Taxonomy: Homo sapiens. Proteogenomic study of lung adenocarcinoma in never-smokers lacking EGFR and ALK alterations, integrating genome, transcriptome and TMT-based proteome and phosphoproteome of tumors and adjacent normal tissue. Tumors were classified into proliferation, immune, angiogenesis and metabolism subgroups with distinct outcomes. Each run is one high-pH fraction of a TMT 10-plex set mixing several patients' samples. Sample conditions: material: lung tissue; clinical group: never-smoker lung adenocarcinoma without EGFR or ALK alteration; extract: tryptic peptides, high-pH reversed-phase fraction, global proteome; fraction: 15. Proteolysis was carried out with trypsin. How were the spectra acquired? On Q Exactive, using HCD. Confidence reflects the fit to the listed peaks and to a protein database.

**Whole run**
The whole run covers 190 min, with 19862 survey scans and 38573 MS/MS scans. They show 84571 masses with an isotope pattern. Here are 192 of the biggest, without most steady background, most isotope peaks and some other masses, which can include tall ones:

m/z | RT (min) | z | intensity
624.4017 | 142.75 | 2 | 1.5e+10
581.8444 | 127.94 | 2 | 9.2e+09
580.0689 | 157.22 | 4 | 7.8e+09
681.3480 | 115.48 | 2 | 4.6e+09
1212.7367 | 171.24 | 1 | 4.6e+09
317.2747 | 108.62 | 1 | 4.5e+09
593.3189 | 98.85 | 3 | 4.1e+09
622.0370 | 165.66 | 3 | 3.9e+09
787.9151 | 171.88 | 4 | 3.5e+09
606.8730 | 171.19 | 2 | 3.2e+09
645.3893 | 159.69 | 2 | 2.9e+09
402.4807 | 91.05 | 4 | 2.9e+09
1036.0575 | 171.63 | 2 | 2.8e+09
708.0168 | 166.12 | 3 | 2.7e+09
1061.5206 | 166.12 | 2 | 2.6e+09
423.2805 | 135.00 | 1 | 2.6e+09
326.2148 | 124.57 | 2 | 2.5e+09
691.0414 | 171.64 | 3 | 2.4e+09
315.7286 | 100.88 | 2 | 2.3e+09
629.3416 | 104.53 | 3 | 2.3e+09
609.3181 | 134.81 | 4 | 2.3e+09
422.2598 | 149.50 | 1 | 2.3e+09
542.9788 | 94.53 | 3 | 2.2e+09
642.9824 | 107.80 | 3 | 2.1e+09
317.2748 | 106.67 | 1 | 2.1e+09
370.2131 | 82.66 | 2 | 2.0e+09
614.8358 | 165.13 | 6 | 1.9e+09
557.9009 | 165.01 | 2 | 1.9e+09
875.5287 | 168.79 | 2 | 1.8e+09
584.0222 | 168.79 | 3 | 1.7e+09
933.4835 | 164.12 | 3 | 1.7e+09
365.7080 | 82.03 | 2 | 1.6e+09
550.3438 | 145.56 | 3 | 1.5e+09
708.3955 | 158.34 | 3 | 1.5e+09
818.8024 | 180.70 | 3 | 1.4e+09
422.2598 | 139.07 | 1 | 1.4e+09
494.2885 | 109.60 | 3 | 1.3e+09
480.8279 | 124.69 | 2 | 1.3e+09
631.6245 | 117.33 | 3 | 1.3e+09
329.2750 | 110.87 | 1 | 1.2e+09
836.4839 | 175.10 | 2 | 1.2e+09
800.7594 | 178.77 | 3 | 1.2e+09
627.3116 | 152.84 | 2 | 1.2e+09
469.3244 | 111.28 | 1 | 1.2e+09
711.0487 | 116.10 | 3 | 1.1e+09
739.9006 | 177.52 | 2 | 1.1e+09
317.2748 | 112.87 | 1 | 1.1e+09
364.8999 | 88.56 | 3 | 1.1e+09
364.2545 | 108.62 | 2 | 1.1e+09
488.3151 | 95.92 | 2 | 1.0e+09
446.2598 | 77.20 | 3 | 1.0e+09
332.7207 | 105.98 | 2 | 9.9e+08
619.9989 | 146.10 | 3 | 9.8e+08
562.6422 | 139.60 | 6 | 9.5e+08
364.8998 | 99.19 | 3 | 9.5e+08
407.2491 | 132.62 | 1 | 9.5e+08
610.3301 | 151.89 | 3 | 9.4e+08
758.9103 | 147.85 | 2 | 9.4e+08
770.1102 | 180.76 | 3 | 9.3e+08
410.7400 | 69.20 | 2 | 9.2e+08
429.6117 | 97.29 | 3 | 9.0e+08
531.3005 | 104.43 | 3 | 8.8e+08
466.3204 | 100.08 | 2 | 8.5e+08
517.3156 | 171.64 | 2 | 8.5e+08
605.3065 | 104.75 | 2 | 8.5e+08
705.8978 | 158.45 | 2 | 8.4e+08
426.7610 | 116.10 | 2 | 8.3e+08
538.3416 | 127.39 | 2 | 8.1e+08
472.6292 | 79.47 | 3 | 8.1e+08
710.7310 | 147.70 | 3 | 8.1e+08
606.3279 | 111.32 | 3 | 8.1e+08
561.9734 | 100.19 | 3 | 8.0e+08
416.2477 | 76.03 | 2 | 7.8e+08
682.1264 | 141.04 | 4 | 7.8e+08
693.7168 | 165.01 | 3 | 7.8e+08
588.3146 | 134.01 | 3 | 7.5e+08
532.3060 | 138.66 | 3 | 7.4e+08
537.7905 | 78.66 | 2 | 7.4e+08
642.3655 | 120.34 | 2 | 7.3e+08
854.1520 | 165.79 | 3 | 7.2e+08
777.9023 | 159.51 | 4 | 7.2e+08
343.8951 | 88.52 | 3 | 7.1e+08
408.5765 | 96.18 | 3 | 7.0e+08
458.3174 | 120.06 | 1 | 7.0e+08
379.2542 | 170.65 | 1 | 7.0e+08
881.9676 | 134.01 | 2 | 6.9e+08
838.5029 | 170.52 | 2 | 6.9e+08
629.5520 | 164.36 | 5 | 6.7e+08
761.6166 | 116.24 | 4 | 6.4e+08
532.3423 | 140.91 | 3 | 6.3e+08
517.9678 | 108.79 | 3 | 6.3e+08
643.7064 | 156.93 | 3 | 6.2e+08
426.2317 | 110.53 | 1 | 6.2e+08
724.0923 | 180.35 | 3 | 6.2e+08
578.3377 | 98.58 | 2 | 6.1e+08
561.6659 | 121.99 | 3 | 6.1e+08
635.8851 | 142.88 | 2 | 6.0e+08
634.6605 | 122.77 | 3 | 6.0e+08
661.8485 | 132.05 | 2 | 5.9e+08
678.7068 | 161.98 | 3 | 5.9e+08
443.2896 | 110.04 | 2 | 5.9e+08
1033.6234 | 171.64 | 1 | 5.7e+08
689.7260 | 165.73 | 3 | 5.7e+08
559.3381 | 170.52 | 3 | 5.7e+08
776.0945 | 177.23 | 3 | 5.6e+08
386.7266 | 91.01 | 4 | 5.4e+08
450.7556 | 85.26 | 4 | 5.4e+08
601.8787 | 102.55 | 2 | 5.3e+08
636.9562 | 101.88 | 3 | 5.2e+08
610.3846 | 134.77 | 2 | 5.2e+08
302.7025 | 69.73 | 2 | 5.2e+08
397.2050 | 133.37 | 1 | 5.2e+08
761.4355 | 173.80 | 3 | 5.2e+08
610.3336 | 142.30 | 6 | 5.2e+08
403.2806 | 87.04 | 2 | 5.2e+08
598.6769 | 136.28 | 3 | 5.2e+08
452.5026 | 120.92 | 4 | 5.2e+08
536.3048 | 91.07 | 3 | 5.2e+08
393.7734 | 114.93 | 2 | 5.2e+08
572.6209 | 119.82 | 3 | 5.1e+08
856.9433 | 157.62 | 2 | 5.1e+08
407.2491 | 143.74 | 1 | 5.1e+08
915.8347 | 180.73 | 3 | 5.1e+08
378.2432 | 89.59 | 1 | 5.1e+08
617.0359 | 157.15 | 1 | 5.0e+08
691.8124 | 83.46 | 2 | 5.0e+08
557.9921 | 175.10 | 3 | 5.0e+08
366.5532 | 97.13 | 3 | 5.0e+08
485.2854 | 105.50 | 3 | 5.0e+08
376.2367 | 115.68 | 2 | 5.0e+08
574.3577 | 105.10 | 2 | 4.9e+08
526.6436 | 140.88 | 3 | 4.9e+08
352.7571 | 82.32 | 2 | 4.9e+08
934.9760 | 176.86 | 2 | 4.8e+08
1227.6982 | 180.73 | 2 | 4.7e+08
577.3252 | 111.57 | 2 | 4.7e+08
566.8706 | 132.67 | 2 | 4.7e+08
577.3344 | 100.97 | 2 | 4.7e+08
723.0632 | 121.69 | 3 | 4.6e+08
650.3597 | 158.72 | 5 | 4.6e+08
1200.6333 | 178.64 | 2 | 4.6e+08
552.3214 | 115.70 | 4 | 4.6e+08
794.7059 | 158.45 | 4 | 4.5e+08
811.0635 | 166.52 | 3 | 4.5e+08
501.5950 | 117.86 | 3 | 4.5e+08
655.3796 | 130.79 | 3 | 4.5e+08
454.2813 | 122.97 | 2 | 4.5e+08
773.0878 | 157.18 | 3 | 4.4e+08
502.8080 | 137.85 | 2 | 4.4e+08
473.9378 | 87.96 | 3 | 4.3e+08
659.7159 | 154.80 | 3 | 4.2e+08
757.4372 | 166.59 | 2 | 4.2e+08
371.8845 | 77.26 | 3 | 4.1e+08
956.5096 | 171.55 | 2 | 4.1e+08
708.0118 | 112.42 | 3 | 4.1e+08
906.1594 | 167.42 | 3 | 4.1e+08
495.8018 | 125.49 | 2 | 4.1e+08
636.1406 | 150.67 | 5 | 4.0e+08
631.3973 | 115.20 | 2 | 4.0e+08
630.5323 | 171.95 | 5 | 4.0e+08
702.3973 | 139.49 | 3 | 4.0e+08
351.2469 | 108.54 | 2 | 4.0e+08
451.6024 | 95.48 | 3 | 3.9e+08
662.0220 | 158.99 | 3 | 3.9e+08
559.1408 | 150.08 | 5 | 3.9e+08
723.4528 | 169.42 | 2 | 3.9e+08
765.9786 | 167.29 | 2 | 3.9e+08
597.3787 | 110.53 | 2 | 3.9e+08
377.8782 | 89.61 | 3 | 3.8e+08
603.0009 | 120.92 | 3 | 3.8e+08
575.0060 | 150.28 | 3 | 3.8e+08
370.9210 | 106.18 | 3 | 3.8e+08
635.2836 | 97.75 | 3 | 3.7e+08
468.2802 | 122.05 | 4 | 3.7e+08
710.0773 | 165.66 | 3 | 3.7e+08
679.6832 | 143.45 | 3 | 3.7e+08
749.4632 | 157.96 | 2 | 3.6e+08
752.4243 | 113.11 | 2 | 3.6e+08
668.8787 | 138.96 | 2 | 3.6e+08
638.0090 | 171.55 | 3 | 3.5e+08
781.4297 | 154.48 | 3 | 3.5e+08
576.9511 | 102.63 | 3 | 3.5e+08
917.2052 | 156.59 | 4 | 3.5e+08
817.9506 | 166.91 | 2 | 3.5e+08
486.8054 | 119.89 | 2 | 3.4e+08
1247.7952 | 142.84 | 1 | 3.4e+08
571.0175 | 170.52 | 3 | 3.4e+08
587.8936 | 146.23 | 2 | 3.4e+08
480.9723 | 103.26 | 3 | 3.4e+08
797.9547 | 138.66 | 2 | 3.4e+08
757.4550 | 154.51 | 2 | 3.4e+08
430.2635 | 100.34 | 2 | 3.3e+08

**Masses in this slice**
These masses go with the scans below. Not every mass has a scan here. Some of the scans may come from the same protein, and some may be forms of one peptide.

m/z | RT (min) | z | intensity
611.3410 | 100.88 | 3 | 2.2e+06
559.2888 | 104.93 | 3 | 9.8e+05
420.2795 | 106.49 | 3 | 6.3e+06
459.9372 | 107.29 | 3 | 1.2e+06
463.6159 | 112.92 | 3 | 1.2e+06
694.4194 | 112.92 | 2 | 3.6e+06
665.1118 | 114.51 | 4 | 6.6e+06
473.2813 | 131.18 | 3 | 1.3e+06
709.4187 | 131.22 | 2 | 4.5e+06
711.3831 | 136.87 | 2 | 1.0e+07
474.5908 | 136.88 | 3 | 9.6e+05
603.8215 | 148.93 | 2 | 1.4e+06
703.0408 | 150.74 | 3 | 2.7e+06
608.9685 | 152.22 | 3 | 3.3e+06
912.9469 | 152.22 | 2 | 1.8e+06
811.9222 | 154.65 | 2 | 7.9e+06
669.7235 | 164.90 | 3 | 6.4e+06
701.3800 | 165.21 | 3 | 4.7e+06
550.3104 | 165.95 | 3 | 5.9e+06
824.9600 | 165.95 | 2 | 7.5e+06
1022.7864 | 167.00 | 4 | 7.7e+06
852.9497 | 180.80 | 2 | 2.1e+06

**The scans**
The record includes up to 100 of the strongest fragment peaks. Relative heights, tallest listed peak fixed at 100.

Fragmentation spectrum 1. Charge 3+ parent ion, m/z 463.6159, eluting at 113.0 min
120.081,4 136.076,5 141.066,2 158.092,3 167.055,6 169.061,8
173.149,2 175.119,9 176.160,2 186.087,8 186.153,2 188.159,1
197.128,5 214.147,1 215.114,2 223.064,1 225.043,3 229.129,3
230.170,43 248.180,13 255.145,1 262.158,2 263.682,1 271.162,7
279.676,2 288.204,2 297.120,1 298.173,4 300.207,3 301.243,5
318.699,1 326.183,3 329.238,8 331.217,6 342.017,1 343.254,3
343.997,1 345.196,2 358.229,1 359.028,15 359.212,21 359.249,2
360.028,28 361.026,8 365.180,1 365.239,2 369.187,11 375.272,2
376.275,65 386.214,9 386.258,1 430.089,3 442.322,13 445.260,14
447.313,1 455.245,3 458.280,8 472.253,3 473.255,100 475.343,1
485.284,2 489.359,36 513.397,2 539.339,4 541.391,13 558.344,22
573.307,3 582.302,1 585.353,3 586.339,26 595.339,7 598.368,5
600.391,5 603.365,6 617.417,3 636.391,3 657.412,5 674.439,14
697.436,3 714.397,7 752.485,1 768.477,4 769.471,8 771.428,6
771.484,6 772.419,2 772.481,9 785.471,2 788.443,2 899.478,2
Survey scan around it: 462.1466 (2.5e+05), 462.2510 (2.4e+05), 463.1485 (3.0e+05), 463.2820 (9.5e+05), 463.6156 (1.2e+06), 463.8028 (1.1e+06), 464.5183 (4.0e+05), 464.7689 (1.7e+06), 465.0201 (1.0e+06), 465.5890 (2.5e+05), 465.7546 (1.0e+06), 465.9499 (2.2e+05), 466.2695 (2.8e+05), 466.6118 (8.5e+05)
Fragment ions:
mz,ion
376.28,y_1+ +K(+229.16)
489.36,y_2+ +L
617.42,y_3+ +Q
674.44,y_4+ +G
359.21,b_1+ +(+229.16)-E
473.26,b_2+ +N
586.34,b_3+ +I
714.40,b_4+ +Q
899.48,b_6+ +GQ
359.25,y_1-NH3+
600.39,y_3-NH3+
657.41,y_4-NH3+
785.47,y_5-NH3+
455.25,b_2-H2O+
331.22,a_1+
445.26,a_2+
558.34,a_3+
158.09,int. QG-CO
186.09,int. QG
230.17,intact tag
Proposed peptides:
  (+229.16)-ENIQGQLK(+229.16) at M+1 (0.99)

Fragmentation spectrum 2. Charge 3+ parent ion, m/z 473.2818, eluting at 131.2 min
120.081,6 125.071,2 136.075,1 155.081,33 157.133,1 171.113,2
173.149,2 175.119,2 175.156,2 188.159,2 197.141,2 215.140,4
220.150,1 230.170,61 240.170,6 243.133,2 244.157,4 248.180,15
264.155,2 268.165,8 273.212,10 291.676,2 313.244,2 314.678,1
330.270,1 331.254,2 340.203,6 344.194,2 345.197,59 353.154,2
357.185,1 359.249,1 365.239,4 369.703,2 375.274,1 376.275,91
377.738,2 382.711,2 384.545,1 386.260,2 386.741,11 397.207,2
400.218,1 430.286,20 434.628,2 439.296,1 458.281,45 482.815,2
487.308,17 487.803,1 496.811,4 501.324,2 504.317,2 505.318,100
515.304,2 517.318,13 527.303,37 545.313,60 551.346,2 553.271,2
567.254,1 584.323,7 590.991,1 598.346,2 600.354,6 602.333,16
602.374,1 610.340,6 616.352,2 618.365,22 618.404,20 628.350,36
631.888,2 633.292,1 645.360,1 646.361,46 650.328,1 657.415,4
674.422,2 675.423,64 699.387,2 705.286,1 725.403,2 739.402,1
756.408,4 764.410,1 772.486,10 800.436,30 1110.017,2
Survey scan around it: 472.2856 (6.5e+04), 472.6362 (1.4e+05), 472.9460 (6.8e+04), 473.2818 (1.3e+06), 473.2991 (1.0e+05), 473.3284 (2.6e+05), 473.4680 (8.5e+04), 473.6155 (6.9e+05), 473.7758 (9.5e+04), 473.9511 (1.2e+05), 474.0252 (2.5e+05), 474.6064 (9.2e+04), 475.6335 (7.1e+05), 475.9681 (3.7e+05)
Fragment ions:
mz,ion
376.28,y_1+ +K(+229.16)
505.32,y_2+ +E
618.40,y_3+ +L
675.42,y_4+ +G
386.74,y_5++ +P
345.20,b_1+ +(+229.16)-D
458.28,b_2+ +L
545.31,b_3+ +S
646.36,b_4+ +T
800.44,b_6+ +PG
359.25,y_1-NH3+
487.31,y_2-H2O+
244.16,y_2-H2O++
657.42,y_4-H2O+
377.74,y_5-H2O++
527.30,b_3-H2O+
628.35,b_4-H2O+
725.40,b_5-H2O+
430.29,a_2+
517.32,a_3+
618.37,a_4+
155.08,int. PG
171.11,int. GL
215.14,int. LE-CO
243.13,int. LE
268.17,int. PGL
397.21,int. PGLE
230.17,intact tag
Proposed peptides:
  (+229.16)-DLSTPGLEK(+229.16) (0.99)

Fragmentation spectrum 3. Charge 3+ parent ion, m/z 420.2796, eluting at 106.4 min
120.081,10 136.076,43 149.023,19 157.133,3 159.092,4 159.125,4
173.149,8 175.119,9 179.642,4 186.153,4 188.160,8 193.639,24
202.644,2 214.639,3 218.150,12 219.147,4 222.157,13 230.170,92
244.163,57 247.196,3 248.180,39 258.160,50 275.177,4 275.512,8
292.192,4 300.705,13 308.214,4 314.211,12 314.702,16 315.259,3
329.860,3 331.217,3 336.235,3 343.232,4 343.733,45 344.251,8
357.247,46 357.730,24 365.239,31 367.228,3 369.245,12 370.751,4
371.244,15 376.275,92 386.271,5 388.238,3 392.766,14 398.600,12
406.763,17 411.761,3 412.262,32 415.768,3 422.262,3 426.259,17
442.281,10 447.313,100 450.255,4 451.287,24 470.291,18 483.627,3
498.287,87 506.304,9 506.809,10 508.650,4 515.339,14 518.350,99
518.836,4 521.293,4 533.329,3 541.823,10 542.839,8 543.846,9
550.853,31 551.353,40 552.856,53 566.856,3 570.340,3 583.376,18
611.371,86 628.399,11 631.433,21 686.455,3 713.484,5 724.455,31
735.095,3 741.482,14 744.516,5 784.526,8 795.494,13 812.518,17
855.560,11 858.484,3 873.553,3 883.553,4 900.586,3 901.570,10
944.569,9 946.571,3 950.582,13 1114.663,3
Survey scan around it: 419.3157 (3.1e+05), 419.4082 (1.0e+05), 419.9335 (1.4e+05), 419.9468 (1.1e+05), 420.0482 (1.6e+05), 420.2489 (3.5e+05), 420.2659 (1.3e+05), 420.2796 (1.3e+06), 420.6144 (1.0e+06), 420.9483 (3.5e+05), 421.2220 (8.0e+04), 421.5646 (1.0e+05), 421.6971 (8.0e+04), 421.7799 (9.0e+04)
Fragment ions:
mz,ion
376.28,y_1+ +K(+229.16)
447.31,y_2+ +A
518.35,y_3+ +A
631.43,y_4+ +L
744.52,y_5+ +L
873.55,y_6+ +E
386.27,b_1+ +(+229.16)-R
193.64,b_1++
258.16,b_2++ +E
628.40,b_3+ +L
314.70,b_3++
741.48,b_4+ +L
371.24,b_4++
812.52,b_5+ +A
406.76,b_5++
883.55,b_6+ +A
442.28,b_6++
498.29,b_2-NH3+
611.37,b_3-NH3+
724.46,b_4-NH3+
795.49,b_5-NH3+
713.48,a_4+
784.53,a_5+
855.56,a_6+
230.17,intact tag
Proposed peptides:
  (+229.16)-RELLAAK(+229.16) (0.99)

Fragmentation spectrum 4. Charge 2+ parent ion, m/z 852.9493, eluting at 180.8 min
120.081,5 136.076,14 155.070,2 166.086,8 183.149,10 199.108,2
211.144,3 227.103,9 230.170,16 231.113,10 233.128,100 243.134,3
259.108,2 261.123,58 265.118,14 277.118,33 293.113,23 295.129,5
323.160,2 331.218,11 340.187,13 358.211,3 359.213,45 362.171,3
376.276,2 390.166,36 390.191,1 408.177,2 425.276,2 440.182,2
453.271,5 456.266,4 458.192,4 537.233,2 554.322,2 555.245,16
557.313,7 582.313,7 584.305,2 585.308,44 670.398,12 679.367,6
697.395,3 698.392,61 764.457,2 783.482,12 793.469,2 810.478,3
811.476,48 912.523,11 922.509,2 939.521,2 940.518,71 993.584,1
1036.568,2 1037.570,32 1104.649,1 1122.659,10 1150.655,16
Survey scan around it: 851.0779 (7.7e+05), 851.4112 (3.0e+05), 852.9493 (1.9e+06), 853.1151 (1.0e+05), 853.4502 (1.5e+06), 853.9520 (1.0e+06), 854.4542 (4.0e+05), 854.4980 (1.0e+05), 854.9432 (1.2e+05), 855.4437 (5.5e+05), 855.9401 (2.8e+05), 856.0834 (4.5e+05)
Fragment ions:
mz,ion
166.09,y_1+ +F
295.13,y_2+ +E
458.19,y_3+ +Y
555.25,y_4+ +P
359.21,b_1+ +(+229.16)-E
456.27,b_2+ +P
585.31,b_3+ +E
698.39,b_4+ +L
811.48,b_5+ +L
940.52,b_6+ +E
1037.57,b_7+ +P
1150.66,b_8+ +I
277.12,y_2-H2O+
440.18,y_3-H2O+
537.23,y_4-H2O+
793.47,b_5-H2O+
922.51,b_6-H2O+
331.22,a_1+
557.31,a_3+
670.40,a_4+
783.48,a_5+
912.52,a_6+
1122.66,a_8+
183.15,int. PI-CO
199.11,int. PE-CO
211.14,int. PI
227.10,int. PE
233.13,int. PY-CO
243.13,int. EL
261.12,int. PY
265.12,int. YE-CO
293.11,int. YE
340.19,int. PEL
390.17,int. PYE
453.27,int. PELL
582.31,int. PELLE
679.37,int. PELLEP
120.08,imm F
136.08,imm Y
230.17,intact tag
Proposed peptides:
  (+229.16)-EPELLEPIPYEF (0.99)

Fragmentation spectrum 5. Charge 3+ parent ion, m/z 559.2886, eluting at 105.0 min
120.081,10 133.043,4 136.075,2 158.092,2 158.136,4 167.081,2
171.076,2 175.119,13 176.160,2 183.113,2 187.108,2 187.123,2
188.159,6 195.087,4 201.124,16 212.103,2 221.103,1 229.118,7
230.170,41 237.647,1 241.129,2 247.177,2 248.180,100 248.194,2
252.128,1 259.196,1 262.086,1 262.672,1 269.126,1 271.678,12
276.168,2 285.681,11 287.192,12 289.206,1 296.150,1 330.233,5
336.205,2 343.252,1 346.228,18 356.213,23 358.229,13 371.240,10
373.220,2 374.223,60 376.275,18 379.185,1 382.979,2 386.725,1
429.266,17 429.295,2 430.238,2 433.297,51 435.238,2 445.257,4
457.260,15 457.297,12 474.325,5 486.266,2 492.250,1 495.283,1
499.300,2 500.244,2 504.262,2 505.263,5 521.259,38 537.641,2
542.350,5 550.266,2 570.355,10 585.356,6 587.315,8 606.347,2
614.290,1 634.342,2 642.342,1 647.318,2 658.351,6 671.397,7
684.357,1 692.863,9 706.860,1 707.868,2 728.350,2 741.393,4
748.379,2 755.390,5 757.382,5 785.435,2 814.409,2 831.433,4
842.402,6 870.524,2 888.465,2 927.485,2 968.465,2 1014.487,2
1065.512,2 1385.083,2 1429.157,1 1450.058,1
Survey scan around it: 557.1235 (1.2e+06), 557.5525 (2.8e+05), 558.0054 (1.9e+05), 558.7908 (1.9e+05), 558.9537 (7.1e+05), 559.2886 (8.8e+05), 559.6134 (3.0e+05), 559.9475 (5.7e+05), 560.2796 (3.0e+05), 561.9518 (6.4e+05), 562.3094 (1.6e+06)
Fragment ions: no ion series assigned
Proposed peptides: none found

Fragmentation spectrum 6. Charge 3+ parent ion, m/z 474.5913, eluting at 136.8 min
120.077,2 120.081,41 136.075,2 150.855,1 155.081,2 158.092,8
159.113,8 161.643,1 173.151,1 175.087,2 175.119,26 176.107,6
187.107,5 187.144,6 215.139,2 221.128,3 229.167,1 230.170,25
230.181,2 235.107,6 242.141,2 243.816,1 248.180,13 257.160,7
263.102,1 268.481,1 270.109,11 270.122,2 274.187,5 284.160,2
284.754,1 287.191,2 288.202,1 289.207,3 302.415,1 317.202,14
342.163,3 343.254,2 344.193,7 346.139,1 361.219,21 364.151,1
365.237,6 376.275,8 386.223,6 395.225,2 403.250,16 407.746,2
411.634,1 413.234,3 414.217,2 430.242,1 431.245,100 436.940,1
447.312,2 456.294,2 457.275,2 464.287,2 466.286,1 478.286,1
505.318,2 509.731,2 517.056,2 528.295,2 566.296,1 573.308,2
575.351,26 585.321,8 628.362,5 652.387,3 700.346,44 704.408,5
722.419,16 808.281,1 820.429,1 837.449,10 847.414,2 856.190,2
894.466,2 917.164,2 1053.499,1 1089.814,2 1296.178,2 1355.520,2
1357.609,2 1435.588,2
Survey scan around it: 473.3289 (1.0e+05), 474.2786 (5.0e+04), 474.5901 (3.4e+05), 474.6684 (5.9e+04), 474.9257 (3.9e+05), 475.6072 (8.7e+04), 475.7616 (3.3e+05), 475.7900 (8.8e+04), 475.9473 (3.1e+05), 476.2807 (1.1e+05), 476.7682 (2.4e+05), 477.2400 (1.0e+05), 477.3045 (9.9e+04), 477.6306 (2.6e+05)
Fragment ions:
mz,ion
175.12,y_1+ +R
274.19,y_2+ +V
361.22,y_3+ +S
575.35,y_5+ +TL
722.42,y_6+ +F
837.45,y_7+ +D
894.47,y_8+ +G
317.20,b_1+ +(+229.16)-S
431.25,b_2+ +N
528.30,b_3+ +P
585.32,b_4+ +G
700.35,b_5+ +D
847.41,b_6+ +F
158.09,y_1-NH3+
257.16,y_2-NH3+
344.19,y_3-NH3+
456.29,y_4-H2O+
457.28,y_4-NH3+
704.41,y_6-H2O+
413.23,b_2-H2O+
414.22,b_2-NH3+
289.21,a_1+
403.25,a_2+
155.08,int. PG
159.11,int. SV-CO
187.11,int. SV
187.14,int. TL-CO
215.14,int. TL
235.11,int. DF-CO
263.10,int. DF
270.11,int. PGD
346.14,int. DFT-H2O
364.15,int. DFT
120.08,imm F
230.17,intact tag
Proposed peptides:
  (+229.16)-SNPGDFTLSVR (0.99)

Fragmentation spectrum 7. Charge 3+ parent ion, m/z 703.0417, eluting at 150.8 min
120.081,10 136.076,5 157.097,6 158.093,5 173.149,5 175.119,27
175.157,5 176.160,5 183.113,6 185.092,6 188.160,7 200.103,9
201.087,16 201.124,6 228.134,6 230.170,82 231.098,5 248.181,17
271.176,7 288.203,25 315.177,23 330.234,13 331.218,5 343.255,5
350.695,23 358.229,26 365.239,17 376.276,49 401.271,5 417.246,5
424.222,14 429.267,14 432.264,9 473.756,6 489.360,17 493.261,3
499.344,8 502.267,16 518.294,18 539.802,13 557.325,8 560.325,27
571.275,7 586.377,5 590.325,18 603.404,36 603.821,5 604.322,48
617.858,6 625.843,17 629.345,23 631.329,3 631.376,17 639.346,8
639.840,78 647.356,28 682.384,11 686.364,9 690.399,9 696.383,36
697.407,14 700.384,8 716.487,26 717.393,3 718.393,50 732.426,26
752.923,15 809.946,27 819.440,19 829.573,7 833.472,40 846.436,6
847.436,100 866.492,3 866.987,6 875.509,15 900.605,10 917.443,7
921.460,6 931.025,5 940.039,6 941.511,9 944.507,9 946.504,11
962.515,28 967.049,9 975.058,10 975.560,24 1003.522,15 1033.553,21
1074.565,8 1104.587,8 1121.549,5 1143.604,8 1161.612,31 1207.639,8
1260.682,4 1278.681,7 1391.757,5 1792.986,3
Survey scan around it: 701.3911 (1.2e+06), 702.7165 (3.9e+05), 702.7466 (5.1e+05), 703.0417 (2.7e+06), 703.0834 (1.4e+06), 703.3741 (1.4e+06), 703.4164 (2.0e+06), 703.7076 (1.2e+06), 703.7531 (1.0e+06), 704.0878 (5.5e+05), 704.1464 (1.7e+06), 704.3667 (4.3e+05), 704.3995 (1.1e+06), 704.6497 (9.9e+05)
Fragment ions:
mz,ion
175.12,y_1+ +R
288.20,y_2+ +L
417.25,y_3+ +E
518.29,y_4+ +T
631.38,y_5+ +L
732.43,y_6+ +T
833.47,y_7+ +T
962.52,y_8+ +E
1033.55,y_9+ +A
1104.59,y_10+ +A
1161.61,y_11+ +G
1260.68,y_12+ +V
331.22,b_1+ +(+229.16)-T
432.26,b_2+ +T
560.33,b_3+ +Q
647.36,b_4+ +S
718.39,b_5+ +A
847.44,b_6+ +E
946.50,b_7+ +V
1003.52,b_8+ +G
1074.57,b_9+ +A
158.09,y_1-NH3+
271.18,y_2-NH3+
944.51,y_8-H2O+
1143.60,y_11-H2O+
686.36,y_13-H2O++
629.35,b_4-H2O+
700.38,b_5-H2O+
690.40,a_5+
819.44,a_6+
200.10,int. GAA
228.13,int. VGA
230.17,intact tag
Proposed peptides:
  (+229.16)-TTQSAEVGAAETTLTELR (0.99)

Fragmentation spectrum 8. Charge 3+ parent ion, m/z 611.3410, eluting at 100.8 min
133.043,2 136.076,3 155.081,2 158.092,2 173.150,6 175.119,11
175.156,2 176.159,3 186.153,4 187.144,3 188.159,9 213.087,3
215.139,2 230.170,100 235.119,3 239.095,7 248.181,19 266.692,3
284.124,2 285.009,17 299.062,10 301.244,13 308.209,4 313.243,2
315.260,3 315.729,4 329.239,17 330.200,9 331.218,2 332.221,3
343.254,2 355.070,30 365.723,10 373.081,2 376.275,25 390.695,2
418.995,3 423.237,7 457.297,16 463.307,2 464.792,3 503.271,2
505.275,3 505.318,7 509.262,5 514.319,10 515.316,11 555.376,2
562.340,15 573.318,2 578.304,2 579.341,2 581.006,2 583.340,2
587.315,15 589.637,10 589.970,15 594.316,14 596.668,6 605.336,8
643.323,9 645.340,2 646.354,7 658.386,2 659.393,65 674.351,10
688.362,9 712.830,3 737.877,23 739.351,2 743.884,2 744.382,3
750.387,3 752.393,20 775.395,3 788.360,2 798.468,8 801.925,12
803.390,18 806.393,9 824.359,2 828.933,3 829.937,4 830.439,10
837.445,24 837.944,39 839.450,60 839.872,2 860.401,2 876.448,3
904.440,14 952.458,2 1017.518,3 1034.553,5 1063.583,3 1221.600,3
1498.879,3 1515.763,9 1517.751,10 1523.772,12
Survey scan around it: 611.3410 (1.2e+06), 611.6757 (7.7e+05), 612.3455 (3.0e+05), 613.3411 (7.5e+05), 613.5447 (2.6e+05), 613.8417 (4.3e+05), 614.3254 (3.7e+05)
Fragment ions:
mz,ion
376.28,y_1+ +K(+229.16)
505.32,y_2+ +E
562.34,y_3+ +G
659.39,y_4+ +P
330.20,y_4++
464.79,y_6++ +LR
515.32,y_7++ +T
688.36,y_10++ +GC(+57.02)E
752.39,y_11++ +Q
329.24,b_1+ +(+229.16)-V
457.30,b_2+ +Q
514.32,b_3+ +G
674.35,b_4+ +C(+57.02)
803.39,b_5+ +E
904.44,b_6+ +T
1017.52,b_7+ +L
587.32,b_8++ +R
798.47,y_5-NH3+
743.88,y_11-NH3++
301.24,a_1+
646.35,a_4+
775.40,a_5+
876.45,a_6+
605.34,parent-H2O+++
284.12,int. PGE
133.04,imm C(cam)
230.17,intact tag
744.38,y_11-NH3++ isotope
Proposed peptides:
  (+229.16)-VQGC(+57.02)ETLRPGEK(+229.16) (0.99)

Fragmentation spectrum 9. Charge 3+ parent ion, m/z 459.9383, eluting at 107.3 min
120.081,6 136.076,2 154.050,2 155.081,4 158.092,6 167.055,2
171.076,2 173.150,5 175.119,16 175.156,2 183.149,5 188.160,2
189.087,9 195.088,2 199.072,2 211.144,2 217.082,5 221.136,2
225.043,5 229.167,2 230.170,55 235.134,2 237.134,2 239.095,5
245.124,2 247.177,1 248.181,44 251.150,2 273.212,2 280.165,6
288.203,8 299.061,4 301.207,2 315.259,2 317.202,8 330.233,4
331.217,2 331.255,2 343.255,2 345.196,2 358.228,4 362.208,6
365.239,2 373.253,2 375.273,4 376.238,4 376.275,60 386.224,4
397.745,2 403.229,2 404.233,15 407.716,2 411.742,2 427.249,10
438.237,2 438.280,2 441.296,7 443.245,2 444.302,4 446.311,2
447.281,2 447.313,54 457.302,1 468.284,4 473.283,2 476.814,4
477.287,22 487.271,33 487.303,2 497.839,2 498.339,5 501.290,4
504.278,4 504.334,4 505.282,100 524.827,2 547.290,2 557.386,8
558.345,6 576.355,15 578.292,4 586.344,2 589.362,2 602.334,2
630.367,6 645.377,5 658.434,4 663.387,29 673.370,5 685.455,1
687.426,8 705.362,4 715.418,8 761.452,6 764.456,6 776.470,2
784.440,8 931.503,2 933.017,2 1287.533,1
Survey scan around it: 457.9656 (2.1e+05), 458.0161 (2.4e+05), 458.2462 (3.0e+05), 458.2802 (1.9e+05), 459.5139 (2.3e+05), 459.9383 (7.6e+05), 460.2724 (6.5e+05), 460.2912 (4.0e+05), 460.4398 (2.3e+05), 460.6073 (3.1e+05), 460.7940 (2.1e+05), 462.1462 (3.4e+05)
Fragment ions:
mz,ion
376.28,y_1+ +K(+229.16)
447.31,y_2+ +A
576.36,y_3+ +E
663.39,y_4+ +S
776.47,y_5+ +L
317.20,b_1+ +(+229.16)-S
404.23,b_2+ +S
505.28,b_3+ +T
602.33,b_4+ +P
715.42,b_5+ +L
558.35,y_3-H2O+
280.17,y_3-NH3++
645.38,y_4-H2O+
386.22,b_2-H2O+
487.27,b_3-H2O+
784.44,b_6-H2O+
376.24,a_2+
477.29,a_3+
687.43,a_5+
171.08,int. ST-H2O
183.15,int. PL-CO
189.09,int. ST
199.07,int. SE-H2O
211.14,int. PL
217.08,int. SE
230.17,intact tag
Proposed peptides:
  (+229.16)-SSTPLSEAK(+229.16) (0.99)

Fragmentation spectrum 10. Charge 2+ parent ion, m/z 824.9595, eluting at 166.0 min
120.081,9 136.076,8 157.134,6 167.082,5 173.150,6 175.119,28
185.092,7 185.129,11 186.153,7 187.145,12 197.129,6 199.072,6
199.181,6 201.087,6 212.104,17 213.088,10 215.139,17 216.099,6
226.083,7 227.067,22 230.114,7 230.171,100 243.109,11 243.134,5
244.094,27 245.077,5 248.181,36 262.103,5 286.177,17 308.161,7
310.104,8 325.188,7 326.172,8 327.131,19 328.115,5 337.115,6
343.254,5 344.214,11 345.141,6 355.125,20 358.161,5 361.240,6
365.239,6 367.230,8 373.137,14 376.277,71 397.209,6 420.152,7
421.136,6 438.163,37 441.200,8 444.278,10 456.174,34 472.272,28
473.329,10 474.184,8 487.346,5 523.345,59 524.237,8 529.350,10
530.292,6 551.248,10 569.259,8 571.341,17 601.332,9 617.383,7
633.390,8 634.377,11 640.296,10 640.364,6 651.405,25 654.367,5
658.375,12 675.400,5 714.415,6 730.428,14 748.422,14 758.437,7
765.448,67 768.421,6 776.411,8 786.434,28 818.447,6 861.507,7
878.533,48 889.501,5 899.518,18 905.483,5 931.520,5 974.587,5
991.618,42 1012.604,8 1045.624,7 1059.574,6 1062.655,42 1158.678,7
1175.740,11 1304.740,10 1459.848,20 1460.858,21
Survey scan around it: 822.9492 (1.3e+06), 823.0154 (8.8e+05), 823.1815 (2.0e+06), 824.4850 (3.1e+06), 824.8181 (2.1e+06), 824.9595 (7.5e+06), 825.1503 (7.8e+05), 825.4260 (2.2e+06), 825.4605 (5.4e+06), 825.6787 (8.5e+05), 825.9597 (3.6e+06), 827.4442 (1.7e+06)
Fragment ions:
mz,ion
376.28,y_1+ +K(+229.16)
523.35,y_2+ +F
651.41,y_3+ +Q
765.45,y_4+ +N
878.53,y_5+ +L
991.62,y_6+ +L
1062.66,y_7+ +A
1175.74,y_8+ +L
245.08,b_2+ +ED
373.14,b_3+ +Q
474.18,b_4+ +T
633.39,y_3-H2O+
634.38,y_3-NH3+
748.42,y_4-NH3+
861.51,y_5-NH3+
974.59,y_6-NH3+
1045.62,y_7-NH3+
227.07,b_2-H2O+
355.13,b_3-H2O+
456.17,b_4-H2O+
569.26,b_5-H2O+
640.30,b_6-H2O+
345.14,a_3+
286.18,int. TLA
120.08,imm F
230.17,intact tag
Proposed peptides:
  EDQTLALLNQFK(+229.16) (0.99)

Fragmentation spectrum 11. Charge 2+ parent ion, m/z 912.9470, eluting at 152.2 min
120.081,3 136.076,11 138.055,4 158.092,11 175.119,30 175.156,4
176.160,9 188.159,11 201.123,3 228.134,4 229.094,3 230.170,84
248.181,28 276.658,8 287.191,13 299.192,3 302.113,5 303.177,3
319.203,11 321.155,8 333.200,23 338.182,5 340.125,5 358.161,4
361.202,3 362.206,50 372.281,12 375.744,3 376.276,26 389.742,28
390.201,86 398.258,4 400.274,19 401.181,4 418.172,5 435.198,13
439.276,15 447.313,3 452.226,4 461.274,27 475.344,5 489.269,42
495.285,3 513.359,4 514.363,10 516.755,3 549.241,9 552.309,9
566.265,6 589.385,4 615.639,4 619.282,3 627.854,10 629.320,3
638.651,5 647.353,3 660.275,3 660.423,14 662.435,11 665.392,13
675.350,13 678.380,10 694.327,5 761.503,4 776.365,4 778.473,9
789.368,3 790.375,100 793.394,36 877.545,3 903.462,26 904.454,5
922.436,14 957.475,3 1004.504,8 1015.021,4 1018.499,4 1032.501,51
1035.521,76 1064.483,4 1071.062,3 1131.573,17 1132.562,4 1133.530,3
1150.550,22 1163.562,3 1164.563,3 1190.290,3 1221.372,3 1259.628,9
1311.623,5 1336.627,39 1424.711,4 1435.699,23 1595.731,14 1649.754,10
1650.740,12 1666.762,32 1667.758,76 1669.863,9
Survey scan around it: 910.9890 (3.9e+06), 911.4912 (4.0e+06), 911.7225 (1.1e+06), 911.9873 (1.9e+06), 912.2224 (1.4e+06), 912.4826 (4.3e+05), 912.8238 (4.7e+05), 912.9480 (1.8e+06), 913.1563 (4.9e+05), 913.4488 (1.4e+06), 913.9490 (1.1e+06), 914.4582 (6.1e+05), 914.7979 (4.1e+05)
Fragment ions:
mz,ion
175.12,y_1+ +R
338.18,y_2+ +Y
452.23,y_3+ +N
566.27,y_4+ +N
694.33,y_5+ +Q
793.39,y_6+ +V
922.44,y_7+ +E
1035.52,y_8+ +I
1150.55,y_9+ +D
1336.63,y_10+ +W
1435.70,y_11+ +V
390.20,b_1+ +(+229.16)-C(+57.02)
489.27,b_2+ +V
675.35,b_3+ +W
790.38,b_4+ +D
903.46,b_5+ +I
1032.50,b_6+ +E
1131.57,b_7+ +V
1259.63,b_8+ +Q
158.09,y_1-NH3+
321.16,y_2-NH3+
435.20,y_3-NH3+
549.24,y_4-NH3+
776.37,y_6-NH3+
1018.50,y_8-NH3+
1133.53,y_9-NH3+
362.21,a_1+
461.27,a_2+
647.35,a_3+
1004.50,a_6+
228.13,int. VQ
229.09,int. NN
302.11,int. WD
358.16,int. DIE
401.18,int. VWD
136.08,imm Y
230.17,intact tag
Proposed peptides:
  (+229.16)-C(+57.02)VWDIEVQNNYR (0.99)

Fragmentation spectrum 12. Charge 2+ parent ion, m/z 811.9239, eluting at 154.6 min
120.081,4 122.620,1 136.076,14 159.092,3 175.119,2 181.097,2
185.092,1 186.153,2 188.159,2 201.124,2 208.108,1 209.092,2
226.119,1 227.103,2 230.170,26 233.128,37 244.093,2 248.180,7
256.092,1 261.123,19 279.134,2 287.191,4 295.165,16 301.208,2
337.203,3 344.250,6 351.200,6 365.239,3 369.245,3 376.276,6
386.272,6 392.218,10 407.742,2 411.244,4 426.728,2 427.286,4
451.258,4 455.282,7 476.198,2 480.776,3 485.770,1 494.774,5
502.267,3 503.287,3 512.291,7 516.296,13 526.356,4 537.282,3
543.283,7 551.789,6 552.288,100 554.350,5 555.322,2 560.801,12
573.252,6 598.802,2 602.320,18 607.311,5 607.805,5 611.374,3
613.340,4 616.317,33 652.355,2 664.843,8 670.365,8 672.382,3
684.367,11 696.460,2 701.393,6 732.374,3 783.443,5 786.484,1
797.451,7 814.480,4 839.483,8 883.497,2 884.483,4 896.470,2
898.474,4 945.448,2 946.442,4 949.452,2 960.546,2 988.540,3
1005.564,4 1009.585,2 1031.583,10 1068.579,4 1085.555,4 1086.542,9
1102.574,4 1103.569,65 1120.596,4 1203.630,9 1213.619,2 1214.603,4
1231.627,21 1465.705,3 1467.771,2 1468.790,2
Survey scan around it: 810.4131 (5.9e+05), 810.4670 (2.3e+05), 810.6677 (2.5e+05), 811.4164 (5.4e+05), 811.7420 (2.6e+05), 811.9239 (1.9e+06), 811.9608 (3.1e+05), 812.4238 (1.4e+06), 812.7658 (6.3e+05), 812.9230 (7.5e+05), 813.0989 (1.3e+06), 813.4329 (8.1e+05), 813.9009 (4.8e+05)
Fragment ions:
mz,ion
295.17,y_2+ +YL
392.22,y_3+ +P
386.27,b_1+ +(+229.16)-R
701.39,b_3+ +WE
814.48,b_4+ +L
451.26,b_5++ +S
988.54,b_6+ +S
494.77,b_6++
1103.57,b_7+ +D
552.29,b_7++
1231.63,b_8+ +Q
616.32,b_8++
664.84,b_9++ +P
502.27,y_4-H2O+
555.32,b_2-NH3+
684.37,b_3-NH3+
797.45,b_4-NH3+
883.50,b_5-H2O+
884.48,b_5-NH3+
485.77,b_6-H2O++
1085.56,b_7-H2O+
1086.54,b_7-NH3+
543.28,b_7-H2O++
1213.62,b_8-H2O+
1214.60,b_8-NH3+
607.31,b_8-H2O++
607.81,b_8-NH3++
786.48,a_4+
960.55,a_6+
1203.63,a_8+
201.12,int. LS
226.12,int. QP
233.13,int. PY-CO
244.09,int. DQ
261.12,int. PY
136.08,imm Y
159.09,imm W
230.17,intact tag
Proposed peptides:
  (+229.16)-RWELSSDQPYL (0.99)

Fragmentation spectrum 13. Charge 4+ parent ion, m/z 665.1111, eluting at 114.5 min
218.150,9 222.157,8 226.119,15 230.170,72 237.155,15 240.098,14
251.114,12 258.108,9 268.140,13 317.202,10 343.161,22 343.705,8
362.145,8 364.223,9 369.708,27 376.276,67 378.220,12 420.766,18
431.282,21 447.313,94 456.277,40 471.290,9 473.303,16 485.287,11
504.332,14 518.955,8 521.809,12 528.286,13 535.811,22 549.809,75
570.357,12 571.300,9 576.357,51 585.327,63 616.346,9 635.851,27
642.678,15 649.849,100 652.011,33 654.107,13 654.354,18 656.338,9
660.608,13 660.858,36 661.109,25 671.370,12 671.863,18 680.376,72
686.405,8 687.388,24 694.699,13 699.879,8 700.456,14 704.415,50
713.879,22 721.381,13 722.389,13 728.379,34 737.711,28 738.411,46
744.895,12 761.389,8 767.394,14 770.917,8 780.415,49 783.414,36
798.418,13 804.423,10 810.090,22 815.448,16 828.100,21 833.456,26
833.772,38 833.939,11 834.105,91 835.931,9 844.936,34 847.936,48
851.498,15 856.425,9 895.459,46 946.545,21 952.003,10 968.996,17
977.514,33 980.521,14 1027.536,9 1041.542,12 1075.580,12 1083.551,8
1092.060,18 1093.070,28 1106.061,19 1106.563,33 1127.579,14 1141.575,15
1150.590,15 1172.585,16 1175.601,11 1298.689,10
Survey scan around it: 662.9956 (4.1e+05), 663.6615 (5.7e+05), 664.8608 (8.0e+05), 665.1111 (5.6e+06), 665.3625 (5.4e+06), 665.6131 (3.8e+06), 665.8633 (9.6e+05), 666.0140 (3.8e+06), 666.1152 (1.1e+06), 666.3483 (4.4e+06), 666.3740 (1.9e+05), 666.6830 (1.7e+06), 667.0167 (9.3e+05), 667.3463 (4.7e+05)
Fragment ions:
mz,ion
376.28,y_1+ +K(+229.16)
447.31,y_2+ +A
576.36,y_3+ +E
704.42,y_4+ +Q
833.46,y_5+ +E
946.55,y_6+ +L
1075.58,y_7+ +E
616.35,y_8++ +R
680.38,y_9++ +Q
744.90,y_10++ +E
780.42,y_11++ +A
844.94,y_12++ +E
895.46,y_13++ +T
952.00,y_14++ +L
980.52,y_15++ +G
1093.07,y_17++ +PQ
317.20,b_1+ +(+229.16)-S
473.30,b_2+ +R
237.16,b_2++
570.36,b_3+ +P
378.22,b_5++ +QG
485.29,b_7++ +LT
549.81,b_8++ +E
585.33,b_9++ +A
1298.69,b_10+ +E
649.85,b_10++
713.88,b_11++ +Q
528.29,b_12+++ +R
571.30,b_13+++ +E
977.51,b_15++ +LE
652.01,b_15+++
1041.54,b_16++ +Q
694.70,b_16+++
1106.06,b_17++ +E
737.71,b_17+++
1141.58,b_18++ +A
761.39,b_18+++
686.41,y_4-H2O+
687.39,y_4-NH3+
343.71,y_4-H2O++
815.45,y_5-H2O+
671.37,y_9-H2O++
671.86,y_9-NH3++
835.93,y_12-H2O++
456.28,b_2-NH3+
738.41,b_5-NH3+
369.71,b_5-NH3++
851.50,b_6-NH3+
783.41,b_12-NH3++
847.94,b_13-NH3++
969.00,b_15-NH3++
660.61,parent-H2O++++
660.86,parent-NH3++++
226.12,int. PQ
240.10,int. EQ-H2O
258.11,int. EQ
230.17,intact tag
661.11,parent-NH3++++ isotope
1106.56,b_17++ isotope
Proposed peptides:
  (+229.16)-SRPQGLTEAEQRELEQEAK(+229.16) (0.99)

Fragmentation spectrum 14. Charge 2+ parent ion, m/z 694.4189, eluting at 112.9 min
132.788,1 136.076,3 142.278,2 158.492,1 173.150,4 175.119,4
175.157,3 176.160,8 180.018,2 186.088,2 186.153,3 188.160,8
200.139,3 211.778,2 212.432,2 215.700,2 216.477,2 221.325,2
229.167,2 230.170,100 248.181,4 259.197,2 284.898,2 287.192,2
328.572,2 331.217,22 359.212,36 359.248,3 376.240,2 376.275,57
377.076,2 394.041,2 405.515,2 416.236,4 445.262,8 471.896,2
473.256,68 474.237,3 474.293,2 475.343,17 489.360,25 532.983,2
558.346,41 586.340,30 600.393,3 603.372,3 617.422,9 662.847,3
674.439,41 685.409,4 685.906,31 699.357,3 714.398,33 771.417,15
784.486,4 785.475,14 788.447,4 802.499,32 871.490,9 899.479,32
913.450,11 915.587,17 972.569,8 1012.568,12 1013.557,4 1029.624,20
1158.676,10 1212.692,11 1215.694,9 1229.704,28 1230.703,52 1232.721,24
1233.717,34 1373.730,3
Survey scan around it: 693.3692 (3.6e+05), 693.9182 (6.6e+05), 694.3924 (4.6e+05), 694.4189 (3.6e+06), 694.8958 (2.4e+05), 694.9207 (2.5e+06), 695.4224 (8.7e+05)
Fragment ions:
mz,ion
376.28,y_1+ +K(+229.16)
489.36,y_2+ +L
617.42,y_3+ +Q
674.44,y_4+ +G
802.50,y_5+ +Q
915.59,y_6+ +I
1029.62,y_7+ +N
359.21,b_1+ +(+229.16)-E
473.26,b_2+ +N
586.34,b_3+ +I
714.40,b_4+ +Q
771.42,b_5+ +G
899.48,b_6+ +Q
1012.57,b_7+ +L
359.25,y_1-NH3+
600.39,y_3-NH3+
785.48,y_5-NH3+
331.22,a_1+
445.26,a_2+
558.35,a_3+
685.41,parent-H2O++
685.91,parent-NH3++
186.09,int. QG
230.17,intact tag
Proposed peptides:
  (+229.16)-ENIQGQLK(+229.16) (0.99)

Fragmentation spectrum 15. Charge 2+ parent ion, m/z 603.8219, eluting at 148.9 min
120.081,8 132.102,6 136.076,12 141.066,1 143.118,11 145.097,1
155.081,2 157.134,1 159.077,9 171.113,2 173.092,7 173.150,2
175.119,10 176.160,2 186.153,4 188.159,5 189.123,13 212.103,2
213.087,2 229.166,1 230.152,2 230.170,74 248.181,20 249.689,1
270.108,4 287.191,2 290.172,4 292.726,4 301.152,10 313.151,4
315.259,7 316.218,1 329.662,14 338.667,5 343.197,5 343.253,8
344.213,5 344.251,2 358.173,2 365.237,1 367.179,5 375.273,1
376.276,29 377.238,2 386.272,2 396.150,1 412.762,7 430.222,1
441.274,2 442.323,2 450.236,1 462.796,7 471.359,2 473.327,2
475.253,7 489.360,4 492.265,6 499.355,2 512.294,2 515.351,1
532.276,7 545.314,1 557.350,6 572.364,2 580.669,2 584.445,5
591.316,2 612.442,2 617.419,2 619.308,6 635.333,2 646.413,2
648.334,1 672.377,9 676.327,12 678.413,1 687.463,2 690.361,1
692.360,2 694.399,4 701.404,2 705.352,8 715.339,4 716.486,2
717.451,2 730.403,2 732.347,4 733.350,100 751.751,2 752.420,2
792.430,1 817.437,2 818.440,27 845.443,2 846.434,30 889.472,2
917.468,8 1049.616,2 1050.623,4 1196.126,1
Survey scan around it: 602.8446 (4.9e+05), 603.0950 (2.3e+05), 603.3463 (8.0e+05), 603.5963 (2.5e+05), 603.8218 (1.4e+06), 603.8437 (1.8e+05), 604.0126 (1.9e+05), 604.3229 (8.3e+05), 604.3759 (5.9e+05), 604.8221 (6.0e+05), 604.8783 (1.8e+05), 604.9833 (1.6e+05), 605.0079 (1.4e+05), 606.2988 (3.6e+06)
Fragment ions:
mz,ion
132.10,y_1+ +I
189.12,y_2+ +G
290.17,y_3+ +T
287.19,b_1+ +(+229.16)-G
344.21,b_2+ +G
475.25,b_3+ +M
532.28,b_4+ +G
619.31,b_5+ +S
676.33,b_6+ +G
733.35,b_7+ +G
846.43,b_8+ +L
917.47,b_9+ +A
171.11,y_2-H2O+
343.20,y_4-H2O+
715.34,b_7-H2O+
316.22,a_2+
591.32,a_5+
648.33,a_6+
705.35,a_7+
818.44,a_8+
889.47,a_9+
230.17,intact tag
Proposed peptides:
  (+229.16)-GGMGSGGLATGI (0.99)

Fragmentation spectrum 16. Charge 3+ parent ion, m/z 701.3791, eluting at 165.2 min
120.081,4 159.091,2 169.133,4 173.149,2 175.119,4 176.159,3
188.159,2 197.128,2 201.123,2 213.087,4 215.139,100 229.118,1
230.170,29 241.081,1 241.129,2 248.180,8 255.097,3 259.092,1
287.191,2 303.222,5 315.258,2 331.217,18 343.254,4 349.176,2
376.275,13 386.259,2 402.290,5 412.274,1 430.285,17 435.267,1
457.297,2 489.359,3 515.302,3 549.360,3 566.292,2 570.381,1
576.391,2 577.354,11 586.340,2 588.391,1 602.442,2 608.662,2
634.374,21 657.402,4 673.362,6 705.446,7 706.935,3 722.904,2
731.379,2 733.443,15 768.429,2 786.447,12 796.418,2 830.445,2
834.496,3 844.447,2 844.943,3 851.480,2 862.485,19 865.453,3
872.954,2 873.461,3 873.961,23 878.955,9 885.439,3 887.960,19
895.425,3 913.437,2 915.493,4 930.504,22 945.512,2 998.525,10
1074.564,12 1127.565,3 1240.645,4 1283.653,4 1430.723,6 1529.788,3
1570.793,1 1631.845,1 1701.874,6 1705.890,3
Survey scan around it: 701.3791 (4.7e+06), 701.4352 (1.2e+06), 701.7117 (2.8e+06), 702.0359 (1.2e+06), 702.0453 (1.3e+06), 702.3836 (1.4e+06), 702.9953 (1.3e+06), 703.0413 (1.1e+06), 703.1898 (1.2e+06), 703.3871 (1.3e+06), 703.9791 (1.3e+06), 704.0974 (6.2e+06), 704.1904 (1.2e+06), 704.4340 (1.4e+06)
Fragment ions:
mz,ion
215.14,y_2+ +PV
915.49,y_9+
1240.65,y_12+ +PDL
331.22,b_1+ +(+229.16)-T
430.29,b_2+ +V
577.35,b_3+ +F
634.37,b_4+ +G
733.44,b_5+ +V
862.49,b_6+ +E
1074.56,b_8+ +PD
722.90,b_11++ +LTR
844.45,b_14++ +EGG
887.96,b_15++ +S
197.13,y_2-H2O+
412.27,b_2-H2O+
878.96,b_15-H2O++
303.22,a_1+
402.29,a_2+
549.36,a_3+
705.45,a_5+
834.50,a_6+
201.12,int. SI
213.09,int. PD
229.12,int. VE
120.08,imm F
230.17,intact tag
844.94,b_14++ isotope
Proposed peptides:
  (+229.16)-TVFGVEPDLTREGGSIPV (0.99)

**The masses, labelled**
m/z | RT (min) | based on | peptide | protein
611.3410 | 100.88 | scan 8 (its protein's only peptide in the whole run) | (+229.16)-VQGC(+57.02)ETLRPGEK(+229.16) | SEMA4A (rests on one peptide)
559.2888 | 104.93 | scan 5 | unknown | -
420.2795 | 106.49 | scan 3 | (+229.16)-RELLAAK(+229.16) | CWC27 (or a close relative)
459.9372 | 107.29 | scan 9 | (+229.16)-SSTPLSEAK(+229.16) | MAP1B
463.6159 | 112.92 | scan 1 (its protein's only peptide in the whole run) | (+229.16)-ENIQGQLK(+229.16) at M+1 | FYCO1 (rests on one peptide)
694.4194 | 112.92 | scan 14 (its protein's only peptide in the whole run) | (+229.16)-ENIQGQLK(+229.16) | FYCO1 (rests on one peptide)
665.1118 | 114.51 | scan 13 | (+229.16)-SRPQGLTEAEQRELEQEAK(+229.16) | NFKB2
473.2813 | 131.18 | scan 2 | (+229.16)-DLSTPGLEK(+229.16) | MAP1B
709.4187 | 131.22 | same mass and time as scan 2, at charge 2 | (+229.16)-DLSTPGLEK(+229.16) | MAP1B
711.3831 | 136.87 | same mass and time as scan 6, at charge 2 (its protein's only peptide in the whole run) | (+229.16)-SNPGDFTLSVR | PTPN11 (rests on one peptide)
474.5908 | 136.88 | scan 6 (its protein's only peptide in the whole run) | (+229.16)-SNPGDFTLSVR | PTPN11 (rests on one peptide)
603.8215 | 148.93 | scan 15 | (+229.16)-GGMGSGGLATGI | KRT18 (or a close relative)
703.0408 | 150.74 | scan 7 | (+229.16)-TTQSAEVGAAETTLTELR | KRT18 (or a close relative)
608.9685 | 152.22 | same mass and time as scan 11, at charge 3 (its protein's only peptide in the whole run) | (+229.16)-C(+57.02)VWDIEVQNNYR | DMBT1 (rests on one peptide)
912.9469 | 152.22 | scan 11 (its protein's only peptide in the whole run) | (+229.16)-C(+57.02)VWDIEVQNNYR | DMBT1 (rests on one peptide)
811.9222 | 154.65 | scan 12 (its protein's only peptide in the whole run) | (+229.16)-RWELSSDQPYL | NDUFA7 (rests on one peptide)
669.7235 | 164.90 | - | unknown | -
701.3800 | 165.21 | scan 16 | (+229.16)-TVFGVEPDLTREGGSIPV | CNDP2
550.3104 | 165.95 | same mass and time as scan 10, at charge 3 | EDQTLALLNQFK(+229.16) | CWC27
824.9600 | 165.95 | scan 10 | EDQTLALLNQFK(+229.16) | CWC27
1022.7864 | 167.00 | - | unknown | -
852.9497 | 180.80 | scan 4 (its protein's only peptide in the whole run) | (+229.16)-EPELLEPIPYEF | RPL21 (rests on one peptide)

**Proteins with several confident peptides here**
- Scans 2 and 9: 2 peptides of Microtubule-associated protein 1B (MAP1B, P46821). These scans cover residues 742-750 and 1850-1858 of its 2468 residues.
- Scans 3 and 10: 2 peptides of Spliceosome-associated protein CWC27 homolog (CWC27, Q6UX04). These scans cover residues 325-331 and 382-393 of its 472 residues. 1 of the peptides could also come from a close relative.
- Scans 7 and 15: 2 peptides of Keratin, type I cytoskeletal 18 (KRT18, P05783). These scans cover residues 56-67 and 283-300 of its 430 residues.